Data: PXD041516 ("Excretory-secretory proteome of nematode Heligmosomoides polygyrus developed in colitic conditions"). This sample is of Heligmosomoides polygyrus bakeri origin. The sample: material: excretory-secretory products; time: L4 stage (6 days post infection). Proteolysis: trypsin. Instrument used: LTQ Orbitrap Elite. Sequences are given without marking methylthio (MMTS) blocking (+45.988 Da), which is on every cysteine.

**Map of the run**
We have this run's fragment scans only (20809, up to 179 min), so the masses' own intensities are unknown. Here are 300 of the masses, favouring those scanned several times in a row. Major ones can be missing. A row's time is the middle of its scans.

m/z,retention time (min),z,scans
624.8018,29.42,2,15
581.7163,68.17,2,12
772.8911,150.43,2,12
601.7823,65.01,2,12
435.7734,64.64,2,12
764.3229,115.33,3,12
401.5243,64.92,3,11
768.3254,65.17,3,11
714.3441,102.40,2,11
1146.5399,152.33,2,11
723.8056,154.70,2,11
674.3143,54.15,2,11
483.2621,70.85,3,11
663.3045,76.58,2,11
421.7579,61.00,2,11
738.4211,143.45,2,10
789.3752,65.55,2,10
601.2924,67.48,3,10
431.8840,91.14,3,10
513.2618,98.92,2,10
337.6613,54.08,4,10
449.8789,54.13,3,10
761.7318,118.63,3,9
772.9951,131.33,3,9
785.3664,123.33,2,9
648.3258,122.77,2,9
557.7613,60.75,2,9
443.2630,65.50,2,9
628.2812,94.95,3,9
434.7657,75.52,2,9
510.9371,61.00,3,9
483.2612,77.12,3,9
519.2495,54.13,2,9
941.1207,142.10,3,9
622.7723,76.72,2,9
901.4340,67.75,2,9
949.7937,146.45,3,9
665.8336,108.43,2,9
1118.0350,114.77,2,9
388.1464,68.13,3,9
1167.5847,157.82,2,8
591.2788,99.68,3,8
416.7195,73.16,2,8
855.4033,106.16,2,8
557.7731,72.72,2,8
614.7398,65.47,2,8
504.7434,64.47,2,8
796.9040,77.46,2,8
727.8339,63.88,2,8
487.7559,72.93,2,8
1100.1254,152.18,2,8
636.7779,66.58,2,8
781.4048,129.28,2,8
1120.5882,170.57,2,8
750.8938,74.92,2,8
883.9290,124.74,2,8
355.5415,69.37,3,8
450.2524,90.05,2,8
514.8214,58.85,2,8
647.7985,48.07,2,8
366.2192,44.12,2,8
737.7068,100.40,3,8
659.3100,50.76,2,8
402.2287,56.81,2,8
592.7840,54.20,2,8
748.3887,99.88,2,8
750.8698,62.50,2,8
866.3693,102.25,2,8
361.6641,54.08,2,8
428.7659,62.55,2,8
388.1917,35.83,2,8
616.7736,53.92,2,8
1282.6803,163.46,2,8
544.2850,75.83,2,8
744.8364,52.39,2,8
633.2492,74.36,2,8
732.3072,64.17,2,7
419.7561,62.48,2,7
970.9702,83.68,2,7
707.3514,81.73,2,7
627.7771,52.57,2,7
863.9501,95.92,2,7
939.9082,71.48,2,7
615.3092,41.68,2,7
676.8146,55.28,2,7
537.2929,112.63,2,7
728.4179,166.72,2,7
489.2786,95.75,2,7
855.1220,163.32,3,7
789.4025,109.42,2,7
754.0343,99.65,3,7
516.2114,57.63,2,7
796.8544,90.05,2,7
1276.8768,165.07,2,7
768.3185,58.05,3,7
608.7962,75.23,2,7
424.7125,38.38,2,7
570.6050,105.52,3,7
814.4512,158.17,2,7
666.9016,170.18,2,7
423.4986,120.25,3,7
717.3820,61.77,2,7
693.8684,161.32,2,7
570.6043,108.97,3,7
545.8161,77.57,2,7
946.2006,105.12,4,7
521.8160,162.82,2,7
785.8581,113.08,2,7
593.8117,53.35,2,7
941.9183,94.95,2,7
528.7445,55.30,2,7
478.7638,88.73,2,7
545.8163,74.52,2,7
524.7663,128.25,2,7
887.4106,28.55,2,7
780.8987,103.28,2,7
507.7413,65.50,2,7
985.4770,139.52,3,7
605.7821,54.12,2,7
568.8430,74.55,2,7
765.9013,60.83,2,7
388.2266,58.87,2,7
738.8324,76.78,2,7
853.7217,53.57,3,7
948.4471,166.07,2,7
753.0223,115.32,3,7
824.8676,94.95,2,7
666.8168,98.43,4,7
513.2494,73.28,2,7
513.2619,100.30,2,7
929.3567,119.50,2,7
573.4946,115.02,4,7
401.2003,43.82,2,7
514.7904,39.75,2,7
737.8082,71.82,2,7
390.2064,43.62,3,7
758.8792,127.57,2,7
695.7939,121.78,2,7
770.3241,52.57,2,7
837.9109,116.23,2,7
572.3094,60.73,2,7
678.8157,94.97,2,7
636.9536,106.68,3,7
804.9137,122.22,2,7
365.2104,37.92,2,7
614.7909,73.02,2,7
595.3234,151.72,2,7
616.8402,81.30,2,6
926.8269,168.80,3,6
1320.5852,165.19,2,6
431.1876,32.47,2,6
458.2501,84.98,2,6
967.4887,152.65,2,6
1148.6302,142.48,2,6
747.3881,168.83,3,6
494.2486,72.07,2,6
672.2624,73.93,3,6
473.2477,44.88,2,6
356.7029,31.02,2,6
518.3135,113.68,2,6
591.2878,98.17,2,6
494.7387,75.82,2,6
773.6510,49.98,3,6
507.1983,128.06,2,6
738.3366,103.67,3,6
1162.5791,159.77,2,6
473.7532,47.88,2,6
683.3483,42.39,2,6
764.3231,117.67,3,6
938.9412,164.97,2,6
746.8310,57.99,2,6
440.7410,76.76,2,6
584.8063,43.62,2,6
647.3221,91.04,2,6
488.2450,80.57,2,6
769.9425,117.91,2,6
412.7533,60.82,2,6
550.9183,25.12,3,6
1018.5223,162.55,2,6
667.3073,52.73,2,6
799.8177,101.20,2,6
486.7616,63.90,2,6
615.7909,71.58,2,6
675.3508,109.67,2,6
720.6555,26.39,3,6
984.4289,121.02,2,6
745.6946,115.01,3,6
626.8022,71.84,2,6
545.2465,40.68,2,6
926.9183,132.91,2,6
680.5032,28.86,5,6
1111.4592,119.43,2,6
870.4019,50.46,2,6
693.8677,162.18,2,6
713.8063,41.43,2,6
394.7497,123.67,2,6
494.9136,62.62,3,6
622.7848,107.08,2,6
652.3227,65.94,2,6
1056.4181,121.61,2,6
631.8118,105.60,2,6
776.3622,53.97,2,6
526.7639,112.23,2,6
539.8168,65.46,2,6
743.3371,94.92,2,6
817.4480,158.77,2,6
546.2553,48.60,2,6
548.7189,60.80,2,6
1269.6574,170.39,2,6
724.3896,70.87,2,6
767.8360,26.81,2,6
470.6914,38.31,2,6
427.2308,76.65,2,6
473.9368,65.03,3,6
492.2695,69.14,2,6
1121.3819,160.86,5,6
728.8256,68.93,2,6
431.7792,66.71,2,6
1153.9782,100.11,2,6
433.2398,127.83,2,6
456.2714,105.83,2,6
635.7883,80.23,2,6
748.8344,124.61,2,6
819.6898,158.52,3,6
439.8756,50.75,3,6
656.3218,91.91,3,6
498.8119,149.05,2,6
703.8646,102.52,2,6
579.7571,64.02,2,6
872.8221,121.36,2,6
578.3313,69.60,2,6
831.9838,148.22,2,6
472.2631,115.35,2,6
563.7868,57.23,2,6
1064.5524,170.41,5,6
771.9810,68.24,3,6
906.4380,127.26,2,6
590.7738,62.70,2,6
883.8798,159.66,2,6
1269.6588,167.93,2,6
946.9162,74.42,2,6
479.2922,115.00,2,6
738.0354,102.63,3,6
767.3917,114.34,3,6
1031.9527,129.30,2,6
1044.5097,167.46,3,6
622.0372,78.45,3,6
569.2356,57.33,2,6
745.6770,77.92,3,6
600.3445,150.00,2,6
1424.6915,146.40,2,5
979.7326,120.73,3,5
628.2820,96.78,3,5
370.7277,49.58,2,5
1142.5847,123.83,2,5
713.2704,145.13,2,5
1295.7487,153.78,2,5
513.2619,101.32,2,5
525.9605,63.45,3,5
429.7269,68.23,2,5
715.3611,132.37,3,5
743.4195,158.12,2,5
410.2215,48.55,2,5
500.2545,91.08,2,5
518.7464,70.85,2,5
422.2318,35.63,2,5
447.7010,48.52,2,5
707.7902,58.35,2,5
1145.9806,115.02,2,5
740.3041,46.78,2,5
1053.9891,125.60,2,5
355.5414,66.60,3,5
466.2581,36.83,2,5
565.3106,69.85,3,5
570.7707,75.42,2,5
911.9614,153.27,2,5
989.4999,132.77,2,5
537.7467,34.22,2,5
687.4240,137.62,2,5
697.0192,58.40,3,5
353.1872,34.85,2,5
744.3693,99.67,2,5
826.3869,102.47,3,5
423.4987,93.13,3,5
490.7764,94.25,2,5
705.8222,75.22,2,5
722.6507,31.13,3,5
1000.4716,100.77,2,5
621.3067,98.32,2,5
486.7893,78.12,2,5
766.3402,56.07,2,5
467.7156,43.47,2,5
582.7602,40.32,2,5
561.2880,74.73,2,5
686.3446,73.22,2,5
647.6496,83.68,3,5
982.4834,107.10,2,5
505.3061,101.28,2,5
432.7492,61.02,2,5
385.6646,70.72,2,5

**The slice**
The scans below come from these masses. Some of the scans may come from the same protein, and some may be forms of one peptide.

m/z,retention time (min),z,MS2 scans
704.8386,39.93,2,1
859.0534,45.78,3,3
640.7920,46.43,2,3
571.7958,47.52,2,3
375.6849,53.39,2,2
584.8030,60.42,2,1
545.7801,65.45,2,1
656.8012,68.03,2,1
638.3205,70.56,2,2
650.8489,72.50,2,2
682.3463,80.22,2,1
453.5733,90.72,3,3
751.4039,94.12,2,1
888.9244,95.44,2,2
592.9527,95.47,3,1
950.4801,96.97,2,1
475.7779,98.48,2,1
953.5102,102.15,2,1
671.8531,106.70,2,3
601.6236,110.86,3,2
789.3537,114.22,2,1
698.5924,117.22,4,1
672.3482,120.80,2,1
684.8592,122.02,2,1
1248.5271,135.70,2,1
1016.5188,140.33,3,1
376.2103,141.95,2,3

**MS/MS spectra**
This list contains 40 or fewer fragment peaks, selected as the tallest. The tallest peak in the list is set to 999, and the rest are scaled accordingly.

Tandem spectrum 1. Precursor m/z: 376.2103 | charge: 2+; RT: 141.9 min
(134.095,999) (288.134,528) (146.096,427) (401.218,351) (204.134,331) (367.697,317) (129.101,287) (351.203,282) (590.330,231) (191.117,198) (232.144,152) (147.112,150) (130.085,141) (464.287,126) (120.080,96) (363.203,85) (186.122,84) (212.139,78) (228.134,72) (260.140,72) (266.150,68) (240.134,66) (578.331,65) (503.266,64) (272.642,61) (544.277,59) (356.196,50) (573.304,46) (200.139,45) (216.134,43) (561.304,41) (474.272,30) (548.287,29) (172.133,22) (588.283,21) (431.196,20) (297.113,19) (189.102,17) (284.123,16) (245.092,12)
Fragment matches: b4 (401.22); y2 (204.13); p-NH3^2+ (367.70); y1-H2O (129.10); y3 (351.20); y1 (147.11); y1-NH3 (130.09); imm. F (120.08); y2-H2O (186.12); b2-NH3 (240.13); b5 (548.29); b6-NH3 (588.28)
Possible sequences:
1. KQSGFGK (80%)
Protein: 10-formyltetrahydrofolate dehydrogenase (HPBE_LOCUS10550, A0A3P7YDJ0), if the peptide is right

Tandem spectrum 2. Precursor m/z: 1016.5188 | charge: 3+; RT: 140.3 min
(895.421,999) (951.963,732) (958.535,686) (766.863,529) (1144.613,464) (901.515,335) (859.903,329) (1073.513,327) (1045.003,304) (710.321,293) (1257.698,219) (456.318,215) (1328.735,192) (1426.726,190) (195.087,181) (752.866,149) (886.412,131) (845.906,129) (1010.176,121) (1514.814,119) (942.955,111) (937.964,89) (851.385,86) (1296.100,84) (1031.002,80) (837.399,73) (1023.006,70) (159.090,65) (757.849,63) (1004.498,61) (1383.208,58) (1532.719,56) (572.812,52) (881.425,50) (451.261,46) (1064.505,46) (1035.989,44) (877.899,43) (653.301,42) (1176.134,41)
Fragment matches: y10 (1144.61); y11 (1257.70); y13-NH3^2+ (752.87); y10^2+ (572.81)
Possible sequences:
1. LENLTLALMSAQAIGCN(+0.98)IINIDNIDLSK (20%)
2. LEN(+0.98)LTLALMSAQAIGCNIINIDNIDLSK (20%)
3. LENLTLALMSAQ(+0.98)AIGCNIINIDNIDLSK (5%)
Protein: Calponin-homology (CH) domain-containing protein (HPBE_LOCUS20798, A0A3P8B709), if the peptide is right

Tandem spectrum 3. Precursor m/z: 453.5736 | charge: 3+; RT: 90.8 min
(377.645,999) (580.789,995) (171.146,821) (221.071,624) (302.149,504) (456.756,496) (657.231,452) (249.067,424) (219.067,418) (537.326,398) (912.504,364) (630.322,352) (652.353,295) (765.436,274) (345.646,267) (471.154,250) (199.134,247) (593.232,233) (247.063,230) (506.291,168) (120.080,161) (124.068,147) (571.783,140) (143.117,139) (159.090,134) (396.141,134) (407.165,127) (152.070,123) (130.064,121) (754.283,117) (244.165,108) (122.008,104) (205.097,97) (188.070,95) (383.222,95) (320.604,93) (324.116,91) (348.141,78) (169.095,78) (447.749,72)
Fragment matches: a2 (171.15); y9 (912.50); b3 (348.14)
Possible sequences:
1. VVCVGVPVDELLA (40%)
Protein: Alanine--tRNA ligase (HPBE_LOCUS6627, A0A3P7Y888), if the peptide is right

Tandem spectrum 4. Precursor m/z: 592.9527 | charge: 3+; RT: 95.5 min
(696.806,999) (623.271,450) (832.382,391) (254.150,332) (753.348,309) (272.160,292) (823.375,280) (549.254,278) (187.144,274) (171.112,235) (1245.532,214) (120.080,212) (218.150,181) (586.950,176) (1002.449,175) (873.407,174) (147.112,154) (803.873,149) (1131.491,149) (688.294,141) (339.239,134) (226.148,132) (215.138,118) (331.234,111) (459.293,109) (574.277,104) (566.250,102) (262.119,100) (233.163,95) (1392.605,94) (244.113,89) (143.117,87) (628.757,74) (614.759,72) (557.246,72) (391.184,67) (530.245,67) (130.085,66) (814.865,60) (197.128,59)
Fragment matches: y11^2+ (696.81); y10^2+ (623.27); y14^2+ (832.38); b3-H2O (254.15); y12^2+ (753.35); b3 (272.16); y14-H2O^2+ (823.38); internal-TL-CO (187.14); b2 (171.11); y10 (1245.53); imm. F (120.08); y2 (218.15); p-H2O^3+ (586.95); y8 (1002.45); y7 (873.41); y1 (147.11); y13^2+ (803.87); y9 (1131.49); y11-NH3^2+ (688.29); internal-TL (215.14); y3 (331.23); y4 (459.29); y9^2+ (566.25); internal-FN (262.12); y11 (1392.61); a2 (143.12); y10-NH3^2+ (614.76); y9-H2O^2+ (557.25); y1-NH3 (130.09); internal-TL-H2O (197.13)
Possible sequences:
1. LGTLFNEECQHQLAK (99%)
Protein: GLOBIN domain-containing protein (HPBE_LOCUS22110, A0A183GHQ6)

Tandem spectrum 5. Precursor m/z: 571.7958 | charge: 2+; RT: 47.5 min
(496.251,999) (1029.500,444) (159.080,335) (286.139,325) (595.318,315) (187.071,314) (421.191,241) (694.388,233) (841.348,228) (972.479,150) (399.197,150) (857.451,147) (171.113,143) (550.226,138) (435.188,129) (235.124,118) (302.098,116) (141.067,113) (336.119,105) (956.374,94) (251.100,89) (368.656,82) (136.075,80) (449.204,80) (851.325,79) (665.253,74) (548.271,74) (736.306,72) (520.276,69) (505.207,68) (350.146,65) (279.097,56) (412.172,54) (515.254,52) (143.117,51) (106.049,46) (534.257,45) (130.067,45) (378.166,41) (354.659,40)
Fragment matches: y4 (496.25); y9 (1029.50); b3 (286.14); y5 (595.32); y6 (694.39); y8 (972.48); y3 (399.20); y7 (857.45); b2 (171.11); internal-GDYV (435.19); internal-GDY (336.12); internal-DY-CO (251.10); imm. Y (136.08); b4 (449.20); b5 (548.27); a5 (520.28); internal-PHD (350.15); internal-DY (279.10); y9^2+ (515.25); a2 (143.12); internal-DYV (378.17)
Possible sequences:
1. IGDYVVPHDK (99%)
Protein: Transthyretin-like family protein (HPBE_LOCUS9296, A0A183FP04)

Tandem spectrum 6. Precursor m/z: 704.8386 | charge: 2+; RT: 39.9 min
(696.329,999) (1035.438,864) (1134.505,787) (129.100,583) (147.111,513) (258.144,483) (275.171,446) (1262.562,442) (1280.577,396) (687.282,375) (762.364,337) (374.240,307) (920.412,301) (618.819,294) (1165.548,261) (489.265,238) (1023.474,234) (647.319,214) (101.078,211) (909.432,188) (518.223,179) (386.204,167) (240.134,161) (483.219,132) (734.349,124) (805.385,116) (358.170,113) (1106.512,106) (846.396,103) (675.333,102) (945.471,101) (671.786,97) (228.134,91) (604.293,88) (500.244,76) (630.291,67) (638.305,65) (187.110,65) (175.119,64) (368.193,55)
Fragment matches: p-NH3^2+ (696.33); b10 (1035.44); b11 (1134.51); y1 (147.11); y2-NH3 (258.14); y2 (275.17); b12 (1262.56); y12 (1280.58); y7 (762.36); y3 (374.24); b9 (920.41); y4 (489.27); y9 (1023.47); b6 (647.32); y8 (909.43); b10^2+ (518.22); b4 (386.20); b3-NH3 (240.13); b5-NH3 (483.22); b7 (734.35); b8 (805.39); a11 (1106.51); y6 (675.33); internal-VQ (228.13); y5 (604.29); b5 (500.24); b6-NH3 (630.29); b4-H2O (368.19)
Possible sequences:
1. KGAENFSADDVQK (99%)
Protein: GLOBIN domain-containing protein (HPBE_LOCUS22110, A0A183GHQ6)

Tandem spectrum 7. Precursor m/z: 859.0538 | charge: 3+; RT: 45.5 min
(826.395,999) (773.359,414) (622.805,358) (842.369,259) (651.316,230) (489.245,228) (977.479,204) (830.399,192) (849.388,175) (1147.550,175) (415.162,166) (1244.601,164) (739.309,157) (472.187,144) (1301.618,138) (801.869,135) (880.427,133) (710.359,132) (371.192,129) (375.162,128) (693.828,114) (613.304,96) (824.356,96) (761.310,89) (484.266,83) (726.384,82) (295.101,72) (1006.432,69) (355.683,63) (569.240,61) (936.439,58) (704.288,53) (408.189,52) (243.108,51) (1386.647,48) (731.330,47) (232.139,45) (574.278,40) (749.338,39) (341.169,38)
Fragment matches: -
Possible sequences: unidentified

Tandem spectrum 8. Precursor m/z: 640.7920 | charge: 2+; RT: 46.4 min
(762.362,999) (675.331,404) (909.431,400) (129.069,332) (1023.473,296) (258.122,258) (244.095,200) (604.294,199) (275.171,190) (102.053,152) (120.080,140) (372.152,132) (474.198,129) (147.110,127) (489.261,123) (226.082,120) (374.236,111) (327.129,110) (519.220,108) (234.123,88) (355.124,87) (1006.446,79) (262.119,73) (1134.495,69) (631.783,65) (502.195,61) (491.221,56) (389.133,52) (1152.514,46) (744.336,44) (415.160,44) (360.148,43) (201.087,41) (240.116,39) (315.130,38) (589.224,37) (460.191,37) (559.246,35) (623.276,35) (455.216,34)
Compared with scan 6, the neutral mass is about 128.09 Da lighter. Recurring here: scan 6's y2, y3, y4, y5, y6, y7, y8 and y9. Shifted by that mass: that scan's b5 to 372.15 (b4 here), b6 to 519.22 (b5 here).
Fragment matches: y7 (762.36); y6 (675.33); y8 (909.43); y9 (1023.47); y5 (604.29); y2 (275.17); imm. E (102.05); imm. F (120.08); b4 (372.15); y1 (147.11); y4 (489.26); y3 (374.24); b5 (519.22); internal-NF-CO (234.12); b4-NH3 (355.12); y9-NH3 (1006.45); internal-NF (262.12); y10-H2O (1134.50); p-H2O^2+ (631.78); b5-NH3 (502.20); a5 (491.22); y10 (1152.51); internal-AE (201.09); internal-AEN (315.13); b6-NH3 (589.22); y8^2+ (455.22)
Possible sequences:
1. GAENFSADDVQK (99%)
Protein: GLOBIN domain-containing protein (HPBE_LOCUS22110, A0A183GHQ6)

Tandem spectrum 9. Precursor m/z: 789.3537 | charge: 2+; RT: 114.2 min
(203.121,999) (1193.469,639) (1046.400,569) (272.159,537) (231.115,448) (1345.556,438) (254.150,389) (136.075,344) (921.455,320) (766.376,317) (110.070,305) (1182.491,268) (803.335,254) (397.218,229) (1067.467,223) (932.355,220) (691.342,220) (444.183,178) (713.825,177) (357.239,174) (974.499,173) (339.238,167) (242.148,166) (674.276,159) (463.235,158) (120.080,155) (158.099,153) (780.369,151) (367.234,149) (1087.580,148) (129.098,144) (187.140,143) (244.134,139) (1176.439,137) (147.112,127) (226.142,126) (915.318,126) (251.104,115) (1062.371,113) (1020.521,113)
Compared with scan 4, the neutral mass is about 199.14 Da lighter. The peaks in common include that scan's b3. Moved by the same mass: that scan's y7 to 674.28 (y5 here), y9 to 932.36 (y7 here), y10 to 1046.40 (y8 here), y11 to 1193.47 (y9 here).
Fragment matches: y9 (1193.47); y8 (1046.40); b3 (272.16); b3-H2O (254.15); imm. H (110.07); y3 (397.22); y7 (932.36); y2-H2O (242.15); y5 (674.28); imm. F (120.08); b4-H2O (367.23); y9-NH3 (1176.44)
Possible sequences:
1. LGTLFNEECQHQL (90%)
Protein: GLOBIN domain-containing protein (HPBE_LOCUS22110, A0A183GHQ6)

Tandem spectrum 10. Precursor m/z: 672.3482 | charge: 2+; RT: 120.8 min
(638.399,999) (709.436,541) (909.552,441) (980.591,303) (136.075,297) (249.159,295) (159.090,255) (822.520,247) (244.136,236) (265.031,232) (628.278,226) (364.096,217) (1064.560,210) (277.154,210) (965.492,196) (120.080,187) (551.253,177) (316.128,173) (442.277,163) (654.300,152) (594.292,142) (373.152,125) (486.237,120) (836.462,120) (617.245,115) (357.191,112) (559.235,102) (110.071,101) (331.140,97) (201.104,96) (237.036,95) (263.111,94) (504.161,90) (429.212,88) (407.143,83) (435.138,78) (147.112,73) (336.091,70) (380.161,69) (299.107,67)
Fragment matches: y6 (638.40); y7 (709.44); y9 (909.55); y10 (980.59); y8 (822.52); b2 (265.03); b3 (364.10); y4 (442.28); b6-H2O (617.25); a2 (237.04); b5-H2O (504.16); a4 (407.14); b4 (435.14)
Possible sequences:
1. N(+0.98)CVASLAPVPLGR (90%)
Protein: GLOBIN domain-containing protein (HPBE_LOCUS22110, A0A183GHQ6)

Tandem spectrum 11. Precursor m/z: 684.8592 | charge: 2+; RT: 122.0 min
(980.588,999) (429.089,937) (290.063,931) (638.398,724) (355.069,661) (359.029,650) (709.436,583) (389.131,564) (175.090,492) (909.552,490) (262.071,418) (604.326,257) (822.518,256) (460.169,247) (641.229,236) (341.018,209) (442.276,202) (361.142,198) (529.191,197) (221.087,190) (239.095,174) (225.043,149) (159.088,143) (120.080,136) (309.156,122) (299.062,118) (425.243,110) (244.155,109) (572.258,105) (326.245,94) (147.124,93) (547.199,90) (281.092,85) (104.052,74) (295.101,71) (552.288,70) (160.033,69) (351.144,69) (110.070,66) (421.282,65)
Against scan 10, the neutral mass is about 25.02 Da heavier. Recurring here: that scan's y4, y6, y7, y8, y9 and y10. Moved by the same mass: scan 10's b4 to 460.17.
Fragment matches: y10 (980.59); b2 (290.06); y6 (638.40); y7 (709.44); b3 (389.13); y9 (909.55); a2 (262.07); y8 (822.52); b4 (460.17); y4 (442.28); b5-H2O (529.19); b5 (547.20)
Possible sequences:
1. (+26.02)-NCVASLAPVPLGR (90%)
Protein: GLOBIN domain-containing protein (HPBE_LOCUS22110, A0A183GHQ6)

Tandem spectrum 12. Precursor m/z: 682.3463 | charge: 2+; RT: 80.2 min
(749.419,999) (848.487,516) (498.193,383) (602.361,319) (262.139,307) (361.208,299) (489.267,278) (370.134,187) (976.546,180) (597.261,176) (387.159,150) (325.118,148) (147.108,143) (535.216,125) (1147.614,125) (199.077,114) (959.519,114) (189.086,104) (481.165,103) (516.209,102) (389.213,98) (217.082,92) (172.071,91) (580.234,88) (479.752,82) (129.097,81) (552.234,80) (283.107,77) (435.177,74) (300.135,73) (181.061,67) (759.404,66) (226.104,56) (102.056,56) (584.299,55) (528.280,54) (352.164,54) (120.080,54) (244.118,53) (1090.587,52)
Fragment matches: y6 (749.42); y7 (848.49); b5-H2O (498.19); y2 (262.14); y3 (361.21); y4 (489.27); b4-H2O (370.13); y8 (976.55); b6-H2O (597.26); internal-SGNQ (387.16); y10 (1147.61); y8-NH3 (959.52); a2 (189.09); b5 (516.21); b2 (217.08); internal-GN (172.07); a1 (102.06); imm. F (120.08); y9 (1090.59)
Possible sequences:
1. ESGNQVFLQVDK (99%)
Protein: Protein-L-isoaspartate(D-aspartate) O-methyltransferase (HPBE_LOCUS8497, A0A3P7ZFG4)

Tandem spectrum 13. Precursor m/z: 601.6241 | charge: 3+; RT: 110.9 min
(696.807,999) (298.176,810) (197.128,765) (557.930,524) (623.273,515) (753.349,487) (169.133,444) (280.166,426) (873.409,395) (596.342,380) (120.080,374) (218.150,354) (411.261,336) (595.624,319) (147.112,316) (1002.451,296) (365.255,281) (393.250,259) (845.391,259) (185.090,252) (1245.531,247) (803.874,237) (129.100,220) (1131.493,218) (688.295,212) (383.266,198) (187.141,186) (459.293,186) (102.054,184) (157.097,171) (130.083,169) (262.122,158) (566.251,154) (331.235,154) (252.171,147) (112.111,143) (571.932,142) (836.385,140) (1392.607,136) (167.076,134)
Relative to scan 4, the neutral mass is about 26.01 Da heavier. Recurring here: that scan's y9, y9^2+, y10, y10^2+, y11, y11^2+, y12^2+ and y13^2+. Moved by the same mass: that scan's b2 to 197.13, b3 to 298.18.
Fragment matches: y11^2+ (696.81); b3 (298.18); b2 (197.13); y10^2+ (623.27); y12^2+ (753.35); a2 (169.13); b3-H2O (280.17); y7 (873.41); imm. F (120.08); y2 (218.15); b4 (411.26); p-H2O^3+ (595.62); y1 (147.11); y8 (1002.45); b4-H2O (393.25); y10 (1245.53); y13^2+ (803.87); y9 (1131.49); y11-NH3^2+ (688.30); a4 (383.27); y4 (459.29); imm. E (102.05); y9^2+ (566.25); y3 (331.24); a1 (112.11); y11 (1392.61)
Possible sequences:
1. (+26.02)-LGTLFNEECQHQLAK (65%)
Protein: GLOBIN domain-containing protein (HPBE_LOCUS22110, A0A183GHQ6), if the peptide is right

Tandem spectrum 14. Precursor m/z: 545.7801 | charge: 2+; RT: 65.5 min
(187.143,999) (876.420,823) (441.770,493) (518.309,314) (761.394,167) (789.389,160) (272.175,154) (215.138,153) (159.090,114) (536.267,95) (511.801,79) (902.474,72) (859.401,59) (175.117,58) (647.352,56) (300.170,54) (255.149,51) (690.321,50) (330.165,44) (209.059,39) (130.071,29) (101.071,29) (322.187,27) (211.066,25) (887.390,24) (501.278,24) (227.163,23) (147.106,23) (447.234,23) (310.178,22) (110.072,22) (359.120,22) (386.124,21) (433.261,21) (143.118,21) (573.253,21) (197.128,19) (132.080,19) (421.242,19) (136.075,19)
Fragment matches: a2 (187.14); y7 (876.42); y4 (518.31); y6 (761.39); b2 (215.14); y7-NH3 (859.40); y1 (175.12); y5 (647.35); b3 (330.17); y2 (322.19); y4-NH3 (501.28); internal-DNE (359.12); b5 (573.25); b2-H2O (197.13)
Possible sequences:
1. TIDNEPVFR (99%)
Protein: GLOBIN domain-containing protein (HPBE_LOCUS22110, A0A183GHQ6)

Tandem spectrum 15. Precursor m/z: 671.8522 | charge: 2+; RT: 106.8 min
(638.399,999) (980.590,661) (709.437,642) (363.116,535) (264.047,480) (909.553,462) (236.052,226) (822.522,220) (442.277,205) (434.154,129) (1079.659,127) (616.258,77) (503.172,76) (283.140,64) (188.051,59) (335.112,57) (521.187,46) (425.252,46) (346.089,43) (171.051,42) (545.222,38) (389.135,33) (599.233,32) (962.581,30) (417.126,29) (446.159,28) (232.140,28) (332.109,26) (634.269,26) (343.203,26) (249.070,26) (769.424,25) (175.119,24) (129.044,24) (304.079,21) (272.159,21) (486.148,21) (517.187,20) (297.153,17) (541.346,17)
Compared with scan 10, the neutral mass is about 0.99 Da lighter. The peaks in common include that scan's y4, y6, y7, y8, y9 and y10. Moved by the same mass: scan 10's b2 to 264.05, b4 to 434.15.
Fragment matches: y6 (638.40); y10 (980.59); y7 (709.44); b3 (363.12); b2 (264.05); y9 (909.55); a2 (236.05); y8 (822.52); y4 (442.28); b4 (434.15); y11 (1079.66); b6-H2O (616.26); b5-H2O (503.17); b5 (521.19); y4-NH3 (425.25); b3-NH3 (346.09); y10-H2O (962.58); b4-NH3 (417.13); y2 (232.14); b6 (634.27); y1 (175.12); internal-ASL (272.16); y5 (541.35)
Possible sequences:
1. NCVASLAPVPLGR (99%)
Protein: GLOBIN domain-containing protein (HPBE_LOCUS22110, A0A183GHQ6)

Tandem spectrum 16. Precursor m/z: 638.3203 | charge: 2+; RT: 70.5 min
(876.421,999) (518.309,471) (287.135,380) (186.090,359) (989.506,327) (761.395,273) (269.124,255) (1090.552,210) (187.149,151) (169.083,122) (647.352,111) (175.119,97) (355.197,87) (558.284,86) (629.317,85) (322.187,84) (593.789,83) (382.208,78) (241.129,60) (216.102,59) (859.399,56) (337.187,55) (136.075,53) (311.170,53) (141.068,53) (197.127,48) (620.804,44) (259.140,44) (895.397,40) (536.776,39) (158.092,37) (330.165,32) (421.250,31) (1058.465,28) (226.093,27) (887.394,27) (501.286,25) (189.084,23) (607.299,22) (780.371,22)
Against scan 14, the neutral mass is about 185.08 Da heavier. The peaks in common include scan 14's y1, y2, y4, y5, y6 and y7.
Fragment matches: y7 (876.42); y4 (518.31); b3 (287.14); b2 (186.09); y8 (989.51); y6 (761.40); b3-H2O (269.12); y9 (1090.55); y5 (647.35); y1 (175.12); p-H2O^2+ (629.32); y2 (322.19); b4-H2O (382.21); y7-NH3 (859.40); internal-PV (197.13); a3 (259.14); y9-H2O^2+ (536.78); a2 (158.09); internal-TID (330.17); y4-NH3 (501.29)
Possible sequences:
1. ANTIDNEPVFR (99%)
Protein: GLOBIN domain-containing protein (HPBE_LOCUS22110, A0A183GHQ6)

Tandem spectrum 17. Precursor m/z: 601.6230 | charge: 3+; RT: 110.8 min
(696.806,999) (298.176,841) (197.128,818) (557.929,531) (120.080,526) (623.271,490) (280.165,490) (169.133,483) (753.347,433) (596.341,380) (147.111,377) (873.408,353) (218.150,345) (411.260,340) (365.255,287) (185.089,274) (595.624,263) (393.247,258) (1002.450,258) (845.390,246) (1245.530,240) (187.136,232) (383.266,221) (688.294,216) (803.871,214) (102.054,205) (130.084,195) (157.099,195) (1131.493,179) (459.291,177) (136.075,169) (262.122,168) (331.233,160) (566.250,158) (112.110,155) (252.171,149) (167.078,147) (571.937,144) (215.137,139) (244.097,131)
Relative to scan 4, this peptide measures about 26.01 Da heavier. The peaks in common include that scan's y8, y9, y9^2+, y10, y10^2+, y11^2+, y12^2+ and y13^2+. Shifted by that mass: that scan's b2 to 197.13, b3 to 298.18.
Fragment matches: y11^2+ (696.81); b3 (298.18); b2 (197.13); imm. F (120.08); y10^2+ (623.27); b3-H2O (280.17); a2 (169.13); y12^2+ (753.35); y1 (147.11); y7 (873.41); y2 (218.15); b4 (411.26); p-H2O^3+ (595.62); b4-H2O (393.25); y8 (1002.45); y10 (1245.53); a4 (383.27); y11-NH3^2+ (688.29); y13^2+ (803.87); imm. E (102.05); y1-NH3 (130.08); y9 (1131.49); y4 (459.29); y3 (331.23); y9^2+ (566.25); internal-TL (215.14)
Possible sequences:
1. (+26.02)-LGTLFNEECQHQLAK (75%)
Protein: GLOBIN domain-containing protein (HPBE_LOCUS22110, A0A183GHQ6), if the peptide is right

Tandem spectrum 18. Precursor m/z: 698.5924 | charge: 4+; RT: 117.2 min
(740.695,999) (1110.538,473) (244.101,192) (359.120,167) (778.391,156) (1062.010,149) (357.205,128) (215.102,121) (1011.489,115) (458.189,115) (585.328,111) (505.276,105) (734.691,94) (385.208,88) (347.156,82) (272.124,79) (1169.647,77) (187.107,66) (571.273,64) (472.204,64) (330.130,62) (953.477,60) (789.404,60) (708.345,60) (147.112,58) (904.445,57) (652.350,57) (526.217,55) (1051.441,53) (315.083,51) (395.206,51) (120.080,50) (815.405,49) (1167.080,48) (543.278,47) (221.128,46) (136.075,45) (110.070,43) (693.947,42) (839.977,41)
Fragment matches: y19^3+ (740.70); y19^2+ (1110.54); internal-DDQ (359.12); y20^3+ (778.39); y18^2+ (1062.01); b2 (215.10); y17^2+ (1011.49); b4 (458.19); y10^2+ (585.33); y4 (505.28); y10 (1169.65); a2 (187.11); b5 (571.27); internal-DDQL (472.20); b3 (330.13); y6 (789.40); y18^3+ (708.35); y1 (147.11); y15^2+ (904.45); y5 (652.35); y6^2+ (395.21); imm. F (120.08); y20^2+ (1167.08); a5 (543.28); imm. H (110.07)
Possible sequences:
1. VDDQLPTDVEEHNEPGLLHFPNFK picked at isotope +1 (99%)
Protein: Basement membrane proteoglycan (HPBE_LOCUS6494, A0A183FI25)

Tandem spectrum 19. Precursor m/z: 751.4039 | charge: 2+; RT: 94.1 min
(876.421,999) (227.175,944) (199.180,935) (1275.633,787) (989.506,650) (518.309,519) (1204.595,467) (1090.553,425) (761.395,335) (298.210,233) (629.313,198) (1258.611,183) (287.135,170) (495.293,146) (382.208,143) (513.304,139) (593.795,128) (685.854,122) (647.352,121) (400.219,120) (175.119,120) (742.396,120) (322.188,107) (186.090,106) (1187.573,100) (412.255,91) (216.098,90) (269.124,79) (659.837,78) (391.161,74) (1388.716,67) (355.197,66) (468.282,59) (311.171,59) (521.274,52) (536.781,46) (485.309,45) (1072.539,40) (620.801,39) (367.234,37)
Compared with scan 16, the neutral mass is about 226.17 Da heavier. Recurring here: that scan's y1, y2, y4, y5, y6, y7, y8 and y9. Moved by the same mass: scan 16's b2 to 412.26 (b4 here), b3 to 513.30 (b5 here).
Fragment matches: y7 (876.42); b2 (227.18); a2 (199.18); y11 (1275.63); y8 (989.51); y4 (518.31); y10 (1204.60); y9 (1090.55); y6 (761.40); b3 (298.21); y11-H2O^2+ (629.31); y11-NH3 (1258.61); internal-ANT (287.14); b5-H2O (495.29); b5 (513.30); y10-H2O^2+ (593.80); y12-H2O^2+ (685.85); y5 (647.35); internal-LANT (400.22); y1 (175.12); p-H2O^2+ (742.40); y2 (322.19); y10-NH3 (1187.57); b4 (412.26); internal-NT (216.10); internal-ANT-H2O (269.12); y12 (1388.72); a5 (485.31); y9-H2O (1072.54)
Possible sequences:
1. ILANTIDNEPVFR (99%)
Protein: GLOBIN domain-containing protein (HPBE_LOCUS22110, A0A183GHQ6)

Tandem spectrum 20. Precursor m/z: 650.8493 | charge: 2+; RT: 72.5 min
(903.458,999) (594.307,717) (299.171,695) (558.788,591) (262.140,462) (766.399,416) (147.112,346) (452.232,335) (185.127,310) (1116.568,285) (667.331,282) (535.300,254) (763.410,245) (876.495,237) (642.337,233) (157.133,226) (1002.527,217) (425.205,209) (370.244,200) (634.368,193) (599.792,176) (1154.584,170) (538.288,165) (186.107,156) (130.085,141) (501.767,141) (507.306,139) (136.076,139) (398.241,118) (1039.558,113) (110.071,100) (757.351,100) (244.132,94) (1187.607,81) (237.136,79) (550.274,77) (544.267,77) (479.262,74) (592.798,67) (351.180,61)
Fragment matches: y7 (903.46); y10^2+ (594.31); b3 (299.17); y9^2+ (558.79); y2 (262.14); y6 (766.40); y1 (147.11); y7^2+ (452.23); b2 (185.13); y9 (1116.57); y5 (667.33); b5 (535.30); b7 (763.41); b8 (876.50); p-NH3^2+ (642.34); a2 (157.13); y8 (1002.53); y3 (425.21); a4 (370.24); b6 (634.37); b10 (1154.58); y4 (538.29); y1-NH3 (130.09); y8^2+ (501.77); a5 (507.31); imm. Y (136.08); b4 (398.24); b9 (1039.56); imm. H (110.07); y2-H2O (244.13); y10 (1187.61); internal-VH (237.14); y9-NH3^2+ (550.27); internal-HVEL (479.26); internal-NVH (351.18)
Possible sequences:
1. LANVHVELYDK (99%)
Protein: Transthyretin-like family protein (HPBE_LOCUS9296, A0A183FP04)

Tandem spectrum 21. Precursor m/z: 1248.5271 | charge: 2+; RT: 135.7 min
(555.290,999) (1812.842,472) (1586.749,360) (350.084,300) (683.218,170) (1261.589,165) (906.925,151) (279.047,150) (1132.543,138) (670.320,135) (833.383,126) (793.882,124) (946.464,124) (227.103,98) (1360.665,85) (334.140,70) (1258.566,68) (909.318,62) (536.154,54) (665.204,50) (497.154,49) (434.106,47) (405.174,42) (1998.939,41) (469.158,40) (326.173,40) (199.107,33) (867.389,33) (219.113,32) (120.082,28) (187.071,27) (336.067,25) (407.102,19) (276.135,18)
Fragment matches: y5 (555.29); y15 (1812.84); y13 (1586.75); b3 (350.08); b6 (683.22); y10 (1261.59); y15^2+ (906.93); b2 (279.05); y9 (1132.54); y6 (670.32); y7 (833.38); y13^2+ (793.88); y8 (946.46); internal-EP (227.10); y11 (1360.67); internal-FGE (334.14); b8 (909.32); b6-H2O (665.20); b4 (497.15); internal-EAFG (405.17); a4 (469.16); internal-PEV (326.17); internal-EP-CO (199.11); internal-AF (219.11); imm. F (120.08); internal-GE (187.07); internal-AFG (276.14)
Possible sequences:
1. CEAFGEPEPEVEWLYDPGPER picked at isotope +1 (99%)
Protein: Basement membrane proteoglycan (HPBE_LOCUS6494, A0A183FI25)

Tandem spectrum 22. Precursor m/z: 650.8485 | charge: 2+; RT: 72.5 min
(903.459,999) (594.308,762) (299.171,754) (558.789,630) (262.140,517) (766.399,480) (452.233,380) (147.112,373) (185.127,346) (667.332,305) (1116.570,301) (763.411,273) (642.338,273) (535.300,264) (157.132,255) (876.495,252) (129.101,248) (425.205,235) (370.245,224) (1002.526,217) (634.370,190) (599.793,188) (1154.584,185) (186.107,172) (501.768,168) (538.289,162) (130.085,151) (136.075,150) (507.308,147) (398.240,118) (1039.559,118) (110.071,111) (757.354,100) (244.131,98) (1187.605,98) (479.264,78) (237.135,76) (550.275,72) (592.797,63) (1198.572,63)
The same precursor as scan 20 and at about the same time. The peaks in common include that scan's y7, y7^2+, y8, y8^2+, y9, y9^2+, y10 and y10^2+.
Fragment matches: y7 (903.46); y10^2+ (594.31); b3 (299.17); y9^2+ (558.79); y2 (262.14); y6 (766.40); y7^2+ (452.23); y1 (147.11); b2 (185.13); y5 (667.33); y9 (1116.57); b7 (763.41); p-NH3^2+ (642.34); b5 (535.30); a2 (157.13); b8 (876.50); y1-H2O (129.10); y3 (425.21); a4 (370.25); y8 (1002.53); b6 (634.37); b10 (1154.58); y8^2+ (501.77); y4 (538.29); y1-NH3 (130.09); imm. Y (136.08); a5 (507.31); b4 (398.24); b9 (1039.56); imm. H (110.07); y2-H2O (244.13); y10 (1187.61); internal-HVEL (479.26); internal-VH (237.14); y9-NH3^2+ (550.28)
Possible sequences:
1. LANVHVELYDK (99%)
Protein: Transthyretin-like family protein (HPBE_LOCUS9296, A0A183FP04)

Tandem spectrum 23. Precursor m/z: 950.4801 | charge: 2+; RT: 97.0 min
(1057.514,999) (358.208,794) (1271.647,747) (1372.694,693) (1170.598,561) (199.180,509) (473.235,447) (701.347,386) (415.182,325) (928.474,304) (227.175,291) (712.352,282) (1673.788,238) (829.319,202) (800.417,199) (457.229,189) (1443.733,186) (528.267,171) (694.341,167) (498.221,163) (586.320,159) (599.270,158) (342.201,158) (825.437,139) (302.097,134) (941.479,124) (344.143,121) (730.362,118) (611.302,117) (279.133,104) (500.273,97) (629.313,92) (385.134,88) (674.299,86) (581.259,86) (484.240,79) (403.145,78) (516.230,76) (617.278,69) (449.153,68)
Fragment matches: y9 (1057.51); y3 (358.21); y11 (1271.65); y12 (1372.69); y10 (1170.60); a2 (199.18); y4 (473.24); y6 (701.35); internal-LDDA (415.18); y8 (928.47); b2 (227.18); b7-H2O (712.35); y15 (1673.79); y7 (800.42); b4 (457.23); y13 (1443.73); b5 (528.27); y5 (586.32); b3 (342.20); b8-H2O (825.44); internal-DDA (302.10); p-H2O^2+ (941.48); internal-LDD (344.14); b7 (730.36); b6-H2O (611.30); a5 (500.27); b6 (629.31); internal-DDAT (403.15)
Possible sequences:
1. ILDDATTIEQVDIDPNK (99%)
Protein: Ubiquitin-like domain-containing protein (A0A183FLX5)

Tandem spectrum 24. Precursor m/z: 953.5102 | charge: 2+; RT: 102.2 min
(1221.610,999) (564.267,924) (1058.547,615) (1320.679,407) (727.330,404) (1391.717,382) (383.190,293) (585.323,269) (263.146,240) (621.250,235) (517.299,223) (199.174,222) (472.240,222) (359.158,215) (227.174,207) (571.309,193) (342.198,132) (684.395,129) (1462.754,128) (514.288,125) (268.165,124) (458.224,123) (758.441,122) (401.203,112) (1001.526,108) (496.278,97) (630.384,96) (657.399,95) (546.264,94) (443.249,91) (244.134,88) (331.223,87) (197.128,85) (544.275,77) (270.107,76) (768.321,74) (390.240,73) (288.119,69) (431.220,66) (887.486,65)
Fragment matches: y12 (1221.61); y11 (1058.55); y13 (1320.68); y14 (1391.72); b6 (585.32); y5 (517.30); internal-DTAA (359.16); b2 (227.17); b7 (684.40); y15 (1462.75); b5 (514.29); y8 (758.44); internal-IDTA (401.20); y10 (1001.53); b5-H2O (496.28); y6 (630.38); b4 (443.25); internal-DTA-H2O (270.11); internal-DTA (288.12); y9 (887.49)
Possible sequences:
1. LIDTAAVYGNEGAIGEAIK picked at isotope +1 (90%)
Protein: a variant or close relative of Aldo_ket_red domain-containing protein (HPBE_LOCUS11560, A0A183FTW3)

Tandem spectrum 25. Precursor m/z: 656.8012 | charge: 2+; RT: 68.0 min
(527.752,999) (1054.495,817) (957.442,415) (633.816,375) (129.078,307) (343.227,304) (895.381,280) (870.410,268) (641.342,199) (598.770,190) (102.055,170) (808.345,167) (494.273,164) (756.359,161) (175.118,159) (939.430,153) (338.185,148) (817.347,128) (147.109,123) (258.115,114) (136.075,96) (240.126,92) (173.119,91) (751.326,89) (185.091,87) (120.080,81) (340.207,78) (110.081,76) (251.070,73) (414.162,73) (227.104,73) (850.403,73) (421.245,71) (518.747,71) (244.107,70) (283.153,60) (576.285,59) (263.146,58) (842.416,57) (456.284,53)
Fragment matches: y9^2+ (527.75); y9 (1054.50); y8 (957.44); y7 (870.41); y5 (641.34); imm. E (102.06); y4 (494.27); y6 (756.36); y1 (175.12); y8-H2O (939.43); y2 (338.19); imm. Y (136.08); internal-PS (185.09); imm. F (120.08); internal-PSND (414.16); internal-EP (227.10); y9-H2O^2+ (518.75)
Possible sequences:
1. GAEPSNDFGVYR picked at isotope +1 (99%)
Protein: Basement membrane proteoglycan (HPBE_LOCUS6494, A0A183FI25)

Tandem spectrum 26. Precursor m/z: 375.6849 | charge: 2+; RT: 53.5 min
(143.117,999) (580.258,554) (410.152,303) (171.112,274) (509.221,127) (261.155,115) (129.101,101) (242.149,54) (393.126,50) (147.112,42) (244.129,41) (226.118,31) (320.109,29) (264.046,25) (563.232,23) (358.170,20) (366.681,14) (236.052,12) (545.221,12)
Fragment matches: a2 (143.12); y5 (580.26); y3 (410.15); b2 (171.11); y4 (509.22); y2 (261.16); y1-H2O (129.10); b3 (242.15); y3-NH3 (393.13); y1 (147.11); y2-NH3 (244.13); internal-AVC (320.11); internal-CN (264.05); y5-NH3 (563.23); p-H2O^2+ (366.68); internal-CN-CO (236.05)
Possible sequences:
1. GIAVCNK (99%)
Protein: Transthyretin-like family protein (HPBE_LOCUS9296, A0A183FP04)

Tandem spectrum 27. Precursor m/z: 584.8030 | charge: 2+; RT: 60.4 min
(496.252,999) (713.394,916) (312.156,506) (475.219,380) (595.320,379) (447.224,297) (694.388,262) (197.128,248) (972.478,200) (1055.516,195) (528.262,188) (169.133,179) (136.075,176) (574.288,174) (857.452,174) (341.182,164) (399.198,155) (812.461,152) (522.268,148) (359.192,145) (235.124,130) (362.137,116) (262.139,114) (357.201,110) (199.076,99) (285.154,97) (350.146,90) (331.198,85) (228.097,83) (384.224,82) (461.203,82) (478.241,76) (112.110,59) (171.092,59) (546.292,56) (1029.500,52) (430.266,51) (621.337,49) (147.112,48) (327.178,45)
Against scan 5, the neutral mass is about 26.01 Da heavier. The peaks in common include scan 5's y3, y4, y5, y6, y7, y8 and y9. Shifted by that mass: scan 5's b2 to 197.13, b3 to 312.16, b4 to 475.22, b5 to 574.29.
Fragment matches: y4 (496.25); b3 (312.16); b4 (475.22); y5 (595.32); a4 (447.22); y6 (694.39); b2 (197.13); y8 (972.48); a2 (169.13); imm. Y (136.08); b5 (574.29); y7 (857.45); y3 (399.20); y2 (262.14); internal-PHD (350.15); y4-H2O (478.24); a1 (112.11); a5 (546.29); y9 (1029.50); y1 (147.11)
Possible sequences:
1. (+26.02)-IGDYVVPHDK (75%)
Protein: Transthyretin-like family protein (HPBE_LOCUS9296, A0A183FP04), if the peptide is right

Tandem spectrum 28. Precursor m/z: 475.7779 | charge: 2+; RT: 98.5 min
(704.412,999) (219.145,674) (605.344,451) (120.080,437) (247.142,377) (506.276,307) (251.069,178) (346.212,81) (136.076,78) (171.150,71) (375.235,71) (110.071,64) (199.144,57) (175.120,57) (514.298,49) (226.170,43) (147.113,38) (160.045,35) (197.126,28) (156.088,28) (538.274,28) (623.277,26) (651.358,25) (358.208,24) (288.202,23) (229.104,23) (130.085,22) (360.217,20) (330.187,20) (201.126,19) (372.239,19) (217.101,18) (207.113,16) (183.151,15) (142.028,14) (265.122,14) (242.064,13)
Fragment matches: y6 (704.41); y5 (605.34); imm. F (120.08); b2 (247.14); y4 (506.28); b3 (346.21); internal-VV-CO (171.15); y3 (375.24); internal-VV (199.14); y1 (175.12); y3-NH3 (358.21); internal-VVM (330.19)
Possible sequences:
1. FVVVMLSR (99%)
Protein: Ubiquitin-like domain-containing protein (A0A183FLX5)

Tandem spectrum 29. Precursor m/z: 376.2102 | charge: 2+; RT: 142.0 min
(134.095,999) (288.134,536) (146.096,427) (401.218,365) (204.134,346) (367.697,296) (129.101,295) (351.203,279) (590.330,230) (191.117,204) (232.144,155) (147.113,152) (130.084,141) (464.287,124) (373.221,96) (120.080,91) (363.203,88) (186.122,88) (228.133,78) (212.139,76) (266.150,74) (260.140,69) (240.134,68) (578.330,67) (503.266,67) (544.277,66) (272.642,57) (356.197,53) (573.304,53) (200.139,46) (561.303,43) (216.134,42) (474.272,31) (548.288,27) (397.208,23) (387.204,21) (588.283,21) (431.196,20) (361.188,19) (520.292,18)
Fragment matches: b4 (401.22); y2 (204.13); p-NH3^2+ (367.70); y1-H2O (129.10); y3 (351.20); y1 (147.11); y1-NH3 (130.08); a4 (373.22); imm. F (120.08); y2-H2O (186.12); b2-NH3 (240.13); b5 (548.29); b6-NH3 (588.28)
Possible sequences:
1. KQSGFGK (80%)
Protein: 10-formyltetrahydrofolate dehydrogenase (HPBE_LOCUS10550, A0A3P7YDJ0), if the peptide is right

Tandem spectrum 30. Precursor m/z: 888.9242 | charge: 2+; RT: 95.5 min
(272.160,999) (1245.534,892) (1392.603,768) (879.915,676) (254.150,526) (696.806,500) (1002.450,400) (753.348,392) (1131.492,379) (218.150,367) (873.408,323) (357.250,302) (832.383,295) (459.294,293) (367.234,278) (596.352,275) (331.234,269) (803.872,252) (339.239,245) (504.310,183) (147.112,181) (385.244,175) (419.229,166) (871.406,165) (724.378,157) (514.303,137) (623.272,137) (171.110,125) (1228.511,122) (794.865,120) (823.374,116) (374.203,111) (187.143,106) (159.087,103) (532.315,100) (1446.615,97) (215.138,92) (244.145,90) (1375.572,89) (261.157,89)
The same neutral mass as scan 4, at another charge and at about the same time. Shared peaks include scan 4's y9, y10, y10^2+, y11, y11^2+, y12^2+, y13^2+ and y14^2+.
Fragment matches: b3 (272.16); y10 (1245.53); y11 (1392.60); p-H2O^2+ (879.92); b3-H2O (254.15); y11^2+ (696.81); y8 (1002.45); y12^2+ (753.35); y9 (1131.49); y2 (218.15); y7 (873.41); a4 (357.25); y14^2+ (832.38); y4 (459.29); b4-H2O (367.23); y5 (596.35); y3 (331.23); y13^2+ (803.87); y1 (147.11); b4 (385.24); internal-GTLF (419.23); b5-H2O (514.30); y10^2+ (623.27); y10-NH3 (1228.51); y13-H2O^2+ (794.87); y14-H2O^2+ (823.37); internal-TL-CO (187.14); b5 (532.32); b12 (1446.62); internal-TL (215.14); y11-NH3 (1375.57)
Possible sequences:
1. LGTLFNEECQHQLAK (99%)
Protein: GLOBIN domain-containing protein (HPBE_LOCUS22110, A0A183GHQ6)

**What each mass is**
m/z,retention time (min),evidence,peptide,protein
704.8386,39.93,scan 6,KGAENFSADDVQK,GLOBIN domain-containing protein (A0A183GHQ6)
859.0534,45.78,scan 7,no label,-
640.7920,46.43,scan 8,GAENFSADDVQK,GLOBIN domain-containing protein (A0A183GHQ6)
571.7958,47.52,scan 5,IGDYVVPHDK,Transthyretin-like family protein (A0A183FP04)
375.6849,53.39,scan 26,GIAVCNK,Transthyretin-like family protein (A0A183FP04)
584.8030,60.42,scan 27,(+26.02)-IGDYVVPHDK (uncertain),"Transthyretin-like family protein (A0A183FP04), if the peptide is right"
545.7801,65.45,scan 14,TIDNEPVFR,GLOBIN domain-containing protein (A0A183GHQ6)
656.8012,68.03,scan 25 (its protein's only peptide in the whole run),GAEPSNDFGVYR picked at isotope +1,Basement membrane proteoglycan (A0A183FI25) (rests on one peptide)
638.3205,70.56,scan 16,ANTIDNEPVFR,GLOBIN domain-containing protein (A0A183GHQ6)
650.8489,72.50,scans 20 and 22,LANVHVELYDK,Transthyretin-like family protein (A0A183FP04)
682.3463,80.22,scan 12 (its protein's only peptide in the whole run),ESGNQVFLQVDK,Protein-L-isoaspartate(D-aspartate) O-methyltransferase (A0A3P7ZFG4) (rests on one peptide)
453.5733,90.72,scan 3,VVCVGVPVDELLA (only a guess),"Alanine--tRNA ligase (A0A3P7Y888), if the peptide is right"
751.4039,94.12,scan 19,ILANTIDNEPVFR,GLOBIN domain-containing protein (A0A183GHQ6)
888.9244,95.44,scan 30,LGTLFNEECQHQLAK,GLOBIN domain-containing protein (A0A183GHQ6)
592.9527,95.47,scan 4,LGTLFNEECQHQLAK,GLOBIN domain-containing protein (A0A183GHQ6)
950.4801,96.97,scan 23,ILDDATTIEQVDIDPNK,Ubiquitin-like domain-containing protein (A0A183FLX5)
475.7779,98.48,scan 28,FVVVMLSR,Ubiquitin-like domain-containing protein (A0A183FLX5)
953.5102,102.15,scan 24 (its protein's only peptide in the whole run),LIDTAAVYGNEGAIGEAIK picked at isotope +1,a variant or close relative of Aldo_ket_red domain-containing protein (A0A183FTW3) (rests on one peptide)
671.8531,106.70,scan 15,NCVASLAPVPLGR,GLOBIN domain-containing protein (A0A183GHQ6)
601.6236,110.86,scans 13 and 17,(+26.02)-LGTLFNEECQHQLAK (uncertain),"GLOBIN domain-containing protein (A0A183GHQ6), if the peptide is right"
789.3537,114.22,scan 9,LGTLFNEECQHQL,GLOBIN domain-containing protein (A0A183GHQ6)
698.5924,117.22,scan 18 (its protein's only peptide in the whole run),VDDQLPTDVEEHNEPGLLHFPNFK picked at isotope +1,Basement membrane proteoglycan (A0A183FI25) (rests on one peptide)
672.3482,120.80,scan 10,N(+0.98)CVASLAPVPLGR,GLOBIN domain-containing protein (A0A183GHQ6)
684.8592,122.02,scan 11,(+26.02)-NCVASLAPVPLGR,GLOBIN domain-containing protein (A0A183GHQ6)
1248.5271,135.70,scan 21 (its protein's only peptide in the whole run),CEAFGEPEPEVEWLYDPGPER picked at isotope +1,Basement membrane proteoglycan (A0A183FI25) (rests on one peptide)
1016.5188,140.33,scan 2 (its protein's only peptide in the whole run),LENLTLALMSAQAIGCN(+0.98)IINIDNIDLSK (only a guess),"Calponin-homology (CH) domain-containing protein (A0A3P8B709), if the peptide is right (rests on one peptide)"
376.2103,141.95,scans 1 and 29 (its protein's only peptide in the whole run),KQSGFGK (uncertain),"10-formyltetrahydrofolate dehydrogenase (A0A3P7YDJ0), if the peptide is right (rests on one peptide)"

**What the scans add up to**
- Scans 4, 6, 8, 9, 10, 11, 14, 15, 16, 19 and 30: 8 peptides of GLOBIN domain-containing protein (HPBE_LOCUS22110, A0A183GHQ6). These scans cover residues 7-19, 44-56, 73-85 and 133-147 of its 153 residues. Scans 13 and 17 may belong here too.
- Scans 5, 20, 22 and 26: 3 peptides of Transthyretin-like family protein (HPBE_LOCUS9296, A0A183FP04). These scans cover residues 28-34, 37-47 and 99-108 of its 131 residues. Scan 27 may belong here too.
- Scans 18, 21 and 25: 3 peptides of Basement membrane proteoglycan (HPBE_LOCUS6494, A0A183FI25). These scans cover residues 551-571, 650-673 and 781-792 of its 964 residues.
- Scans 23 and 28: 2 peptides of Ubiquitin-like domain-containing protein (A0A183FLX5). These scans cover residues 32-56 of its 192 residues.